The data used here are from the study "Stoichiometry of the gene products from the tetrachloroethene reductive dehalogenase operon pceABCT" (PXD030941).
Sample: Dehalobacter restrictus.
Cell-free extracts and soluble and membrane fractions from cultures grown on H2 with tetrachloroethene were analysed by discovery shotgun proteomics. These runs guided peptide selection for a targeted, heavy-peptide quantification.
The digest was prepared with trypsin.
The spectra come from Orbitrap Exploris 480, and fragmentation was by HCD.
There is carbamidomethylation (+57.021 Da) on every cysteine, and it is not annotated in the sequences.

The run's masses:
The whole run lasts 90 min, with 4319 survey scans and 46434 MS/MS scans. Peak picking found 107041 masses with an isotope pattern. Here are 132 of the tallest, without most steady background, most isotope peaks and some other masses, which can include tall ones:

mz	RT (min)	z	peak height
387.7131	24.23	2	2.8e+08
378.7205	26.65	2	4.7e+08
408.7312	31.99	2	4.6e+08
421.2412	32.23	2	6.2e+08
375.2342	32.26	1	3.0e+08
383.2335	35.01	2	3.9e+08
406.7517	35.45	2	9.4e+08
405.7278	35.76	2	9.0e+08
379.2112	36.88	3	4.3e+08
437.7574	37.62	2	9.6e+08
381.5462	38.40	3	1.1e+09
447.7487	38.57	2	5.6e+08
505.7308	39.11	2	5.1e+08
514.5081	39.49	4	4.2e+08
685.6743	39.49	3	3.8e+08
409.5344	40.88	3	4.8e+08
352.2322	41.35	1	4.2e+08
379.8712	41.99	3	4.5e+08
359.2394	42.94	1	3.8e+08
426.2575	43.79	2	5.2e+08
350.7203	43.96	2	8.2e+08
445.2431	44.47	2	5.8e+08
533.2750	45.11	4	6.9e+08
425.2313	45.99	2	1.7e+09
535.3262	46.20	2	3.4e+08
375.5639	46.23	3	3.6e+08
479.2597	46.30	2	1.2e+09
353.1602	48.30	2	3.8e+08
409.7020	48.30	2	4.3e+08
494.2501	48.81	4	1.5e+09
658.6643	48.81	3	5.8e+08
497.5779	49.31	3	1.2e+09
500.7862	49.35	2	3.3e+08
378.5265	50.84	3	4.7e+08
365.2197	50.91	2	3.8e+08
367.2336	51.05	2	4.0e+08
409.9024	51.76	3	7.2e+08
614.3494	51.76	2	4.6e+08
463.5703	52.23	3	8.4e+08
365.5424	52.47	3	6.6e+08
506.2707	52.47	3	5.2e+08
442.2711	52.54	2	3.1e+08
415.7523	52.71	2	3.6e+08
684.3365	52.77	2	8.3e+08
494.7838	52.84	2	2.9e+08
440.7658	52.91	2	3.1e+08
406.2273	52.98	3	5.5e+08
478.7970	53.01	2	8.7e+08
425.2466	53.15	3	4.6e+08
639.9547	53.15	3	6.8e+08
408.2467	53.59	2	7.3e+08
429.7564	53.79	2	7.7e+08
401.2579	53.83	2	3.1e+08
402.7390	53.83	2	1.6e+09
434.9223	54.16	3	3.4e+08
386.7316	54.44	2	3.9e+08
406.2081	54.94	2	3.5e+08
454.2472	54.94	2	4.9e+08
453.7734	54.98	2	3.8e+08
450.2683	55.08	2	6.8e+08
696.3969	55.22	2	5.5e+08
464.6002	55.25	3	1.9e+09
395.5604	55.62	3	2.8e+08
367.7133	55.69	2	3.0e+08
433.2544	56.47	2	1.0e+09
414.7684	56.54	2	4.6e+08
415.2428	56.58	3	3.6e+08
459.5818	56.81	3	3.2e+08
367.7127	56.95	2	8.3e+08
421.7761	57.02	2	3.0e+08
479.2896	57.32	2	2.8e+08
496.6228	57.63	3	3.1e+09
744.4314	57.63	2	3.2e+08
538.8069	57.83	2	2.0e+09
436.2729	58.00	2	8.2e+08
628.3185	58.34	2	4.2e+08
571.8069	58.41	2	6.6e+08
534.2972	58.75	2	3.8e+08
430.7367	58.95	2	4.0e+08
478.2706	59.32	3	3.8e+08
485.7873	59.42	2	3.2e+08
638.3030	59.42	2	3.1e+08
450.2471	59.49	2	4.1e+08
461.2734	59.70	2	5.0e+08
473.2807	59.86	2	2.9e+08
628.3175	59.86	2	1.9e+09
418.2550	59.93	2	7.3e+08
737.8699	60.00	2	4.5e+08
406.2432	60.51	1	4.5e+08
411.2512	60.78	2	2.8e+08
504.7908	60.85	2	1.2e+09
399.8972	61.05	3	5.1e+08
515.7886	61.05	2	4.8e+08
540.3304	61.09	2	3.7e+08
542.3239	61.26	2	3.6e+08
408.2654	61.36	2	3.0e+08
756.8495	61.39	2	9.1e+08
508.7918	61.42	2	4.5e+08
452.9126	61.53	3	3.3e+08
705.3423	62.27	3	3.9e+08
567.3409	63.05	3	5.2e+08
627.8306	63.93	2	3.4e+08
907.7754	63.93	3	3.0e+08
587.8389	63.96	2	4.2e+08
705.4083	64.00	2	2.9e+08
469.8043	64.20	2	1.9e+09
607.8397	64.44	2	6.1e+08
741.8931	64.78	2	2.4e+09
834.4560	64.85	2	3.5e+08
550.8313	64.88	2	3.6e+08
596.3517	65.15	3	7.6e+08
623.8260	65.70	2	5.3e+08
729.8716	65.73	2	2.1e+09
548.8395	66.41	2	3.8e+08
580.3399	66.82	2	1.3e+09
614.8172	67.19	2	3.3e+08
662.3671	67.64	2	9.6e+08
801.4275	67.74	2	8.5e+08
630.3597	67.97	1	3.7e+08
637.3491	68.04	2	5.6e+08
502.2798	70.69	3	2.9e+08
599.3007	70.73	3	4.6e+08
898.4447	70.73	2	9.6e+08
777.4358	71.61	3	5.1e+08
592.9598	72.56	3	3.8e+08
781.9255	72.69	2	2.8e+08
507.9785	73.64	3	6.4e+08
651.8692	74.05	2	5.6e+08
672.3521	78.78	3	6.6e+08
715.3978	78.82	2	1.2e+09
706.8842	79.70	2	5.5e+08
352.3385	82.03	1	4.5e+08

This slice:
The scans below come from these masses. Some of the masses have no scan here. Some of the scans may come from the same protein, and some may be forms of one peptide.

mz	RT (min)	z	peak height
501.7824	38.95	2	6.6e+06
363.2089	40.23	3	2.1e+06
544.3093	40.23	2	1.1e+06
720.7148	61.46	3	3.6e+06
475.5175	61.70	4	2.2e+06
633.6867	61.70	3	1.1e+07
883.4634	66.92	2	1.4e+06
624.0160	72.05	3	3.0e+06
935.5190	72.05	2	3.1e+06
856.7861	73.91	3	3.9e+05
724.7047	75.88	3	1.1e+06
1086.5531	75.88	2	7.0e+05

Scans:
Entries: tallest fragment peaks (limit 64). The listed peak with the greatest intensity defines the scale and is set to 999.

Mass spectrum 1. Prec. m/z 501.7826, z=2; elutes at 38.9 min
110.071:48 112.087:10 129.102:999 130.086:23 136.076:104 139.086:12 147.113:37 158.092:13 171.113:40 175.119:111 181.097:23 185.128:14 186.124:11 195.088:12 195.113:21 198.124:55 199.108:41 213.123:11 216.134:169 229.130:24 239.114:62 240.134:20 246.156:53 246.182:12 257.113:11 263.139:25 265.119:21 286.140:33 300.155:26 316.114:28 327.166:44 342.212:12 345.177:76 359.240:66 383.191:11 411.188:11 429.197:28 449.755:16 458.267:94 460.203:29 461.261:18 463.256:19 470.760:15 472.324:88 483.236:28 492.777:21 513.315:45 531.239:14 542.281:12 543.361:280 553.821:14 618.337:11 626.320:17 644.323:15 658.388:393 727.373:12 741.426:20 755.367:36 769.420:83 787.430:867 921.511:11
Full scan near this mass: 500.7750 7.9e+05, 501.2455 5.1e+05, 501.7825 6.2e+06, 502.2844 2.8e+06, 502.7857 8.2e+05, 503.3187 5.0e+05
Potential peptides:
* SKEDALIAR (almost certain)
Identified fragments: 175.119 = y1+, 246.156 = y2+, 359.240 = y3+, 472.324 = y4+, 543.361 = y5+, 658.388 = y6+, 787.430 = y7+, 458.267 = y8++, 216.134 = b2+, 345.177 = b3+, 460.203 = b4+, 531.239 = b5+, 644.323 = b6+, 158.092 = y1-NH3+, 229.130 = y2-NH3+, 342.212 = y3-NH3+, 769.420 = y7-H2O+, 449.755 = y8-NH3++, 198.124 = b2-H2O+, 199.108 = b2-NH3+, 327.166 = b3-H2O+, 626.320 = b6-H2O+, 492.777 = precursor-H2O++, 185.128 = int(AL), 300.155 = int(DAL), 316.114 = int(EDA), 429.197 = int(EDAL), 112.087 = immonium R-NH3

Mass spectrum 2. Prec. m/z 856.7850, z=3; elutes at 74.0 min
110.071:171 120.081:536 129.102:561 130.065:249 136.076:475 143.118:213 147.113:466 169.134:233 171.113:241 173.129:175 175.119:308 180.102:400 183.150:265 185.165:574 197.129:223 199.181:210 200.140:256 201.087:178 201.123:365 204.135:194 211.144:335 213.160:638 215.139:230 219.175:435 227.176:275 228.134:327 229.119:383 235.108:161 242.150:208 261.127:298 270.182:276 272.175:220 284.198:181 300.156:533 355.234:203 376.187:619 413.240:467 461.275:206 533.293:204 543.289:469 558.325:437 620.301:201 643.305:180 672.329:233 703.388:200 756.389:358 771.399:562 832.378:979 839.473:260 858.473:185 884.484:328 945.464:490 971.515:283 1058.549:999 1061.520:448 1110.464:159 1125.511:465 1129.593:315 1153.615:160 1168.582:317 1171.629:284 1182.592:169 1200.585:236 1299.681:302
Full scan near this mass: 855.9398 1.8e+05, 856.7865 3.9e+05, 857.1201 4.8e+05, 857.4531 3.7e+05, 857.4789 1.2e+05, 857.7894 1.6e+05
Potential peptides:
* TVQDAQIPMISLAAASSIVEPAAER (highly likely)
Identified fragments: 175.119 = y1+, 543.289 = y5+, 672.329 = y6+, 771.399 = y7+, 884.484 = y8+, 971.515 = y9+, 1058.549 = y10+, 1129.593 = y11+, 201.123 = b2+, 643.305 = b6+, 756.389 = b7+, 173.129 = a2+

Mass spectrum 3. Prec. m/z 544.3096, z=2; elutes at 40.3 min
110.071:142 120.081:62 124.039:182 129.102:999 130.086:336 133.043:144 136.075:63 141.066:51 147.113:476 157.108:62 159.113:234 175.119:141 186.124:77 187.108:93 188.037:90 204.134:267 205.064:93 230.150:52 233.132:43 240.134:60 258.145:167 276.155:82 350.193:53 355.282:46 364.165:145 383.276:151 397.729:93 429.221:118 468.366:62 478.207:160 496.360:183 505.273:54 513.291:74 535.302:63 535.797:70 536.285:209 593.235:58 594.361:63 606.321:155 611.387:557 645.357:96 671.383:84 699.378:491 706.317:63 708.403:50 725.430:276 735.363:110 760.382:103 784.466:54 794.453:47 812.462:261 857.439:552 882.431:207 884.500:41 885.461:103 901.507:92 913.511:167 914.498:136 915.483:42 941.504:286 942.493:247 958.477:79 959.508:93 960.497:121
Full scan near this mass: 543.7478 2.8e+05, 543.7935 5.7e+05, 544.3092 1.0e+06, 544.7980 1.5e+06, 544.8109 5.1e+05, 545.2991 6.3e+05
Potential peptides:
* SVIRNELEK (almost certain)
Identified fragments: 147.113 = y1+, 276.155 = y2+, 901.507 = y7+, 187.108 = b2+, 699.378 = b6+, 350.193 = b6++, 812.462 = b7+, 941.504 = b8+, 129.102 = y1-H2O+, 130.086 = y1-NH3+, 258.145 = y2-H2O+, 794.453 = b7-H2O+, 397.729 = b7-H2O++, 159.113 = a2+, 671.383 = a6+, 784.466 = a7+, 913.511 = a8+, 535.302 = precursor-H2O++, 535.797 = precursor-NH3++
Likely interfering peptide: GM(+15.99)FETSAATR (2+, m/z 543.75): 175.119 = y1+, 205.064 = b2+, 505.273 = y5+, 606.321 = y6+, 735.363 = y7+, 882.431 = y8+

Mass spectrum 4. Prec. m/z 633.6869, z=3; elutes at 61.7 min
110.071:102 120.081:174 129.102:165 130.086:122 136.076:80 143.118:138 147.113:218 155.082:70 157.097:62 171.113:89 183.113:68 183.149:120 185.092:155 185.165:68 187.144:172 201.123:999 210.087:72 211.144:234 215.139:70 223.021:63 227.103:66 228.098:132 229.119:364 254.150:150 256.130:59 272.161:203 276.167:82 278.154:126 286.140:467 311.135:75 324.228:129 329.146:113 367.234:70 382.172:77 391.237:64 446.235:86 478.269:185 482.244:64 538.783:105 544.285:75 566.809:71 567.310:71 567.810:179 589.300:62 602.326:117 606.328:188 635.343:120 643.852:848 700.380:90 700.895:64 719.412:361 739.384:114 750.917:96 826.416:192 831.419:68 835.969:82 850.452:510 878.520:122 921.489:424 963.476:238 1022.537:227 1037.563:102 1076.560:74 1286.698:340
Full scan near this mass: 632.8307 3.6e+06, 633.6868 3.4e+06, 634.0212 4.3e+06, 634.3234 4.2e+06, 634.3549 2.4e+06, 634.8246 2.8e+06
Potential peptides:
* DLGLTIPLIHSHGVGNQK (almost certain)
Identified fragments: 147.113 = y1+, 446.235 = y4+, 602.326 = y6+, 739.384 = y7+, 826.416 = y8+, 963.476 = y9+, 482.244 = y9++, 1076.560 = y10+, 538.783 = y10++, 1286.698 = y12+, 643.852 = y12++, 750.917 = y14++, 835.969 = y16++, 229.119 = b2+, 286.140 = b3+, 129.102 = y1-H2O+, 130.086 = y1-NH3+, 635.343 = y12-NH3++, 201.123 = a2+, 143.118 = int(LG-CO), 157.097 = int(GV), 171.113 = int(LG), 183.149 = int(IP-CO), 187.144 = int(LT-CO), 211.144 = int(IP), 215.139 = int(LT), 254.150 = int(GLT-H2O), 272.161 = int(GLT), 324.228 = int(IPL), 110.071 = immonium H
Likely interfering peptide: GSTTAMLQSIMK (2+, m/z 634.32): 278.154 = y2+, 391.237 = y3+, 478.269 = y4+, 606.328 = y5+, 719.412 = y6+, 850.452 = y7+, 921.489 = y8+, 1022.537 = y9+

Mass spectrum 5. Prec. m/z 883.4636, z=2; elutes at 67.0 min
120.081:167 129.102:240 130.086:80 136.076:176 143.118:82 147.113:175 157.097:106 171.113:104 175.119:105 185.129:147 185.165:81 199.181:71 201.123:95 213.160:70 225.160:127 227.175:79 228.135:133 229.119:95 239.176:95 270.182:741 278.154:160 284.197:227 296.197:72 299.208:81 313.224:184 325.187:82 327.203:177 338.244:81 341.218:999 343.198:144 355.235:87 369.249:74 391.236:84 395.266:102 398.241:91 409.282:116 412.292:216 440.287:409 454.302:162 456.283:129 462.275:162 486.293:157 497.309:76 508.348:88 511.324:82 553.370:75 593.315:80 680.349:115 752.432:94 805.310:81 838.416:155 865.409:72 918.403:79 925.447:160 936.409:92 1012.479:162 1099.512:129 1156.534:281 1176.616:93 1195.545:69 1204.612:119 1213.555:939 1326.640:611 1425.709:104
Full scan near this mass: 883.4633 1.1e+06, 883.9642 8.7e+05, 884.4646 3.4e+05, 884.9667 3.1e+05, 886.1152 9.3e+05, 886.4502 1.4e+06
Potential peptides:
* GVLAVLGGSSSGTSMAIMK (almost certain)
Identified fragments: 147.113 = y1+, 278.154 = y2+, 391.236 = y3+, 462.275 = y4+, 593.315 = y5+, 680.349 = y6+, 838.416 = y8+, 925.447 = y9+, 1012.479 = y10+, 1099.512 = y11+, 1156.534 = y12+, 1213.555 = y13+, 1326.640 = y14+, 1425.709 = y15+, 157.097 = b2+, 270.182 = b3+, 341.218 = b4+, 440.287 = b5+, 553.370 = b6+, 130.086 = y1-NH3+, 1195.545 = y13-H2O+, 129.102 = a2+, 313.224 = a4+, 412.292 = a5+, 143.118 = int(AV-CO), 171.113 = int(AV), 185.129 = int(LA), 185.165 = int(VL-CO), 213.160 = int(VL), 228.135 = int(LGG), 284.197 = int(VLA), 327.203 = int(VLGG)

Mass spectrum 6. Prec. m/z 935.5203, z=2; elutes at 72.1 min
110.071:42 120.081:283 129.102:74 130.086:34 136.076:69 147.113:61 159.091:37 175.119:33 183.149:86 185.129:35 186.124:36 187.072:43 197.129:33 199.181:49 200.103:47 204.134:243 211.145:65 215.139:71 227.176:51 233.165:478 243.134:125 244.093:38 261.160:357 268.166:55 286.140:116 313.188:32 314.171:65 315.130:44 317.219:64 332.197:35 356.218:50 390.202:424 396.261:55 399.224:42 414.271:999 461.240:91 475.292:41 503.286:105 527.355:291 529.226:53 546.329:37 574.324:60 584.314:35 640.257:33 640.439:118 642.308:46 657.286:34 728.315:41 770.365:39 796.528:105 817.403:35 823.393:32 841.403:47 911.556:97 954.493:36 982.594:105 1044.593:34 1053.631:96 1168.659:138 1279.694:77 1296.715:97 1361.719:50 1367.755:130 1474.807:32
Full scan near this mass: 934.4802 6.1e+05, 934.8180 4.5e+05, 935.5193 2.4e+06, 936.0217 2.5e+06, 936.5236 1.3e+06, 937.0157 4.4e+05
Potential peptides:
* FIELAQDAADGVILPIGK (almost certain)
Identified fragments: 147.113 = y1+, 204.134 = y2+, 317.219 = y3+, 414.271 = y4+, 527.355 = y5+, 640.439 = y6+, 796.528 = y8+, 911.556 = y9+, 982.594 = y10+, 1053.631 = y11+, 1168.659 = y12+, 1296.715 = y13+, 1367.755 = y14+, 261.160 = b2+, 390.202 = b3+, 503.286 = b4+, 574.324 = b5+, 817.403 = b7+, 129.102 = y1-H2O+, 130.086 = y1-NH3+, 186.124 = y2-H2O+, 396.261 = y4-H2O+, 1279.694 = y13-NH3+, 233.165 = a2+, 475.292 = a4+, 546.329 = a5+, 183.149 = int(LP-CO), 185.129 = int(LA), 187.072 = int(DA), 199.181 = int(IL-CO), 200.103 = int(AQ), 211.145 = int(LP), 215.139 = int(IE-CO), 227.176 = int(IL), 243.134 = int(IE), 244.093 = int(QD), 268.166 = int(PIG), 313.188 = int(LAQ), 314.171 = int(ELA), 315.130 = int(AQD), 356.218 = int(IEL), 120.081 = immonium F

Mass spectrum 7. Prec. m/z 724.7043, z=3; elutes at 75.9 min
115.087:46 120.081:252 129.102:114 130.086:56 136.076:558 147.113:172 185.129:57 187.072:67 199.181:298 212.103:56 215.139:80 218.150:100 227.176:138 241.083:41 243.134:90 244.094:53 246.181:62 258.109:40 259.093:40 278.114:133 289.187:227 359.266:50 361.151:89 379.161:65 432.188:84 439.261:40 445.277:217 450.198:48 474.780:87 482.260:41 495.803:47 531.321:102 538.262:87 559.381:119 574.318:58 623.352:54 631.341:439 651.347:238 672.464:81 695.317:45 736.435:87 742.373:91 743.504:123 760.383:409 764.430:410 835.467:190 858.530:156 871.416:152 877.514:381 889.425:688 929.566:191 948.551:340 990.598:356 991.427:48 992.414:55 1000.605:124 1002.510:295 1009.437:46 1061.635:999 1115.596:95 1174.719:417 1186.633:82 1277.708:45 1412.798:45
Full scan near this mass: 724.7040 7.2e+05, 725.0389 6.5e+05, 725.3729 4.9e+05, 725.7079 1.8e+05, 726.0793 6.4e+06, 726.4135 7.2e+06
Potential peptides:
* YNTAPNSFGGYAADALSLLVK (almost certain)
Identified fragments: 147.113 = y1+, 246.181 = y2+, 359.266 = y3+, 559.381 = y5+, 672.464 = y6+, 743.504 = y7+, 858.530 = y8+, 929.566 = y9+, 1000.605 = y10+, 1277.708 = y13+, 278.114 = b2+, 379.161 = b3+, 450.198 = b4+, 1009.437 = b10+, 129.102 = y1-H2O+, 130.086 = y1-NH3+, 361.151 = b3-H2O+, 432.188 = b4-H2O+, 991.427 = b10-H2O+, 992.414 = b10-NH3+, 258.109 = int(AAD), 120.081 = immonium F, 136.076 = immonium Y

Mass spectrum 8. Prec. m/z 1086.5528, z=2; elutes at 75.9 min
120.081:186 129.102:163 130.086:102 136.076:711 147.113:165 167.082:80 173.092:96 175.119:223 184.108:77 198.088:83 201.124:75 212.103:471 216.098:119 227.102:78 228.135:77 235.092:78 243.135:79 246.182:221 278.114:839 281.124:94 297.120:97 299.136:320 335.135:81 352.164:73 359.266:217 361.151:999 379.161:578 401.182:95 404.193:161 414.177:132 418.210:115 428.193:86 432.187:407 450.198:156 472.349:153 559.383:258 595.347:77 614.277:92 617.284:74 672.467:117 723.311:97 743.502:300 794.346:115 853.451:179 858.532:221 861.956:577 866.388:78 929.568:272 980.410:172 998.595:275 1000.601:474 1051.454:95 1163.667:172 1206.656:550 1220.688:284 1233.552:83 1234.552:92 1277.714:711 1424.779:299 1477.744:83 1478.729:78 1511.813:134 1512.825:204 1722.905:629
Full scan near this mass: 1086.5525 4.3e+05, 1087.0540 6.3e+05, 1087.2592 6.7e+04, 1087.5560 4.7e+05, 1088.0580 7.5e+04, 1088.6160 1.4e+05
The same neutral mass as scan 7, in a different charge state and at about the same time. The peaks in common include that scan's y3+, y5+, y6+, y7+, y8+, y9+, y10+ and y13+.
Potential peptides:
* YNTAPNSFGGYAADALSLLVK (almost certain)
Identified fragments: 147.113 = y1+, 246.182 = y2+, 359.266 = y3+, 472.349 = y4+, 559.383 = y5+, 672.467 = y6+, 743.502 = y7+, 858.532 = y8+, 929.568 = y9+, 1000.601 = y10+, 1163.667 = y11+, 1220.688 = y12+, 1277.714 = y13+, 1424.779 = y14+, 1511.813 = y15+, 1722.905 = y17+, 861.956 = y17++, 278.114 = b2+, 379.161 = b3+, 450.198 = b4+, 129.102 = y1-H2O+, 130.086 = y1-NH3+, 853.451 = y17-NH3++, 361.151 = b3-H2O+, 432.187 = b4-H2O+, 173.092 = int(TA), 184.108 = int(PN-CO), 198.088 = int(NT-H2O), 201.124 = int(LS), 212.103 = int(PN), 216.098 = int(NT), 281.124 = int(PNS-H2O), 299.136 = int(PNS), 120.081 = immonium F, 136.076 = immonium Y, 1512.825 = y15+ 13C

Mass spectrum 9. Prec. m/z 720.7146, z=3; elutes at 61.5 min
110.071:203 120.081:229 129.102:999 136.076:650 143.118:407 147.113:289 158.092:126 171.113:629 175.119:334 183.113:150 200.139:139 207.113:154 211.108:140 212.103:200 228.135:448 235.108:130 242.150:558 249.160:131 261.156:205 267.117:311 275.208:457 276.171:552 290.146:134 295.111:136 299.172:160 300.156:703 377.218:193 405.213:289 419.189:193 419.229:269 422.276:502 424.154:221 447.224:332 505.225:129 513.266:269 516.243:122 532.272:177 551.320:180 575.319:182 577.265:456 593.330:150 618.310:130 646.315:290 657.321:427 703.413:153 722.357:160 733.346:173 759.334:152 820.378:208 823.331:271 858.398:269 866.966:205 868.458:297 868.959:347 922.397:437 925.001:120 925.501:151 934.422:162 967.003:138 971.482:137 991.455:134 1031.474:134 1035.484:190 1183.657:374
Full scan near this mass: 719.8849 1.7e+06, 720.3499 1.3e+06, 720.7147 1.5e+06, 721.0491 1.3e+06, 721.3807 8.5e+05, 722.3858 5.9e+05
Potential peptides:
* INAEGGIQGHPIELIIEDNK (highly likely)
Identified fragments: 147.113 = y1+, 261.156 = y2+, 505.225 = y4+, 618.310 = y5+, 1183.657 = y10+, 866.966 = y16++, 967.003 = y18++, 228.135 = b2+, 299.172 = b3+, 129.102 = y1-H2O+, 211.108 = b2-NH3+, 200.139 = a2+, 110.071 = immonium H
Likely interfering peptide: GLAYIVMDPEGM(+15.99)K (2+, m/z 720.35): 171.113 = b2+, 242.150 = b3+, 405.213 = b4+, 577.265 = y5+, 823.331 = y7+, 922.397 = y8+, 1035.484 = y9+

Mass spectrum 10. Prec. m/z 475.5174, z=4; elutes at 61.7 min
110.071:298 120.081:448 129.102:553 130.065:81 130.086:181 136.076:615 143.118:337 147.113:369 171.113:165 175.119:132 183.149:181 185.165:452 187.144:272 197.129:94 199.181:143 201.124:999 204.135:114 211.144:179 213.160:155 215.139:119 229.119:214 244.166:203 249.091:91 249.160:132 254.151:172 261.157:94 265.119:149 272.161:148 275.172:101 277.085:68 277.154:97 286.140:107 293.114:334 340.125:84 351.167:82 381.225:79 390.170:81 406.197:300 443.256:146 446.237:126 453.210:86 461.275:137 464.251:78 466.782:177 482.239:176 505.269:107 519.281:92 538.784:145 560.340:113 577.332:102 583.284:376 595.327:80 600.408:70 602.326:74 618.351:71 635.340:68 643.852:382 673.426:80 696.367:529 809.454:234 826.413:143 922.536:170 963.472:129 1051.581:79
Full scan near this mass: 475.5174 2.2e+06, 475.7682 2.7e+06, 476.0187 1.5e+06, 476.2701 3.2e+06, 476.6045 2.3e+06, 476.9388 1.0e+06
The same neutral mass as scan 4, at another charge and at about the same time. Recurring here: that scan's y1+, y4+, y6+, y8+, y9+, y9++, y10++ and y12++.
Potential peptides:
* DLGLTIPLIHSHGVGNQK (almost certain)
Identified fragments: 147.113 = y1+, 275.172 = y2+, 446.237 = y4+, 602.326 = y6+, 826.413 = y8+, 963.472 = y9+, 482.239 = y9++, 538.784 = y10++, 595.327 = y11++, 643.852 = y12++, 229.119 = b2+, 286.140 = b3+, 129.102 = y1-H2O+, 130.086 = y1-NH3+, 635.340 = y12-NH3++, 201.124 = a2+, 254.151 = int(GLT-H2O), 272.161 = int(GLT), 110.071 = immonium H

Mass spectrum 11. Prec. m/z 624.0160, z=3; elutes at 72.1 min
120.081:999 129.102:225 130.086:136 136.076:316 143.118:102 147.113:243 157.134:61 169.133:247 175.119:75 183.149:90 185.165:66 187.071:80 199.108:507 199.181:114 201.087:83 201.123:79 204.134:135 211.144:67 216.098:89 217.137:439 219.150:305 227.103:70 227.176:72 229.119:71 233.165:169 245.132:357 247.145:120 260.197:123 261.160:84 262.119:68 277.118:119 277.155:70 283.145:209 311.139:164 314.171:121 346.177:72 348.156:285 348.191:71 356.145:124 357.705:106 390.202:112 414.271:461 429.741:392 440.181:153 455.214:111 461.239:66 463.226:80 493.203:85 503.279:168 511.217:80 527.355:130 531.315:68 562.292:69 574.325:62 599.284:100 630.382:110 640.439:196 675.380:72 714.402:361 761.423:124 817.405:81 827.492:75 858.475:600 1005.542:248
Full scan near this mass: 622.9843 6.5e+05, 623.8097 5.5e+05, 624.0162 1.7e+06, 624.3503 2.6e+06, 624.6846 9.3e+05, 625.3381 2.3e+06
The same neutral mass as scan 6, at another charge and at about the same time. Recurring here: that scan's b3+, b5+, b7+, y1+, y2+, y4+, y5+ and y6+.
Potential peptides:
* FIELAQDAADGVILPIGK (almost certain)
Identified fragments: 147.113 = y1+, 204.134 = y2+, 414.271 = y4+, 527.355 = y5+, 640.439 = y6+, 261.160 = b2+, 390.202 = b3+, 574.325 = b5+, 817.405 = b7+, 129.102 = y1-H2O+, 130.086 = y1-NH3+, 675.380 = y14-H2O++, 233.165 = a2+, 314.171 = int(ELA), 120.081 = immonium F

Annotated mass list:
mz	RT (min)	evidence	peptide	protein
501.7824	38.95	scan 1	SKEDALIAR	ilvB
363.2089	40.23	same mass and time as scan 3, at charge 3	SVIRNELEK	ABC transporter substrate-binding protein (A0A857DPI0)
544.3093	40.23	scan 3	SVIRNELEK	ABC transporter substrate-binding protein (A0A857DPI0)
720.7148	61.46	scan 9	INAEGGIQGHPIELIIEDNK	ABC transporter substrate-binding protein (A0A857DPI0)
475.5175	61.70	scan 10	DLGLTIPLIHSHGVGNQK	ABC transporter substrate-binding protein (A0A857DPI0)
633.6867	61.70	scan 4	DLGLTIPLIHSHGVGNQK	ABC transporter substrate-binding protein (A0A857DPI0)
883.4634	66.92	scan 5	GVLAVLGGSSSGTSMAIMK	ABC transporter substrate-binding protein (A0A857DPI0)
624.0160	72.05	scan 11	FIELAQDAADGVILPIGK	ABC transporter substrate-binding protein (A0A857DPI0)
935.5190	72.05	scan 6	FIELAQDAADGVILPIGK	ABC transporter substrate-binding protein (A0A857DPI0)
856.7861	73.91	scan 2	TVQDAQIPMISLAAASSIVEPAAER	ABC transporter substrate-binding protein (A0A857DPI0)
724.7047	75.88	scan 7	YNTAPNSFGGYAADALSLLVK	ABC transporter substrate-binding protein (A0A857DPI0)
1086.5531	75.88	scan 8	YNTAPNSFGGYAADALSLLVK	ABC transporter substrate-binding protein (A0A857DPI0)

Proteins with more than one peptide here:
- Scans 2, 3, 4, 5, 6, 7, 8, 9, 10 and 11: 7 peptides of ABC transporter substrate-binding protein (GQ588_03185, A0A857DPI0). These scans cover residues 73-92, 109-152, 255-290, 318-338 and 348-356 of its 396 residues.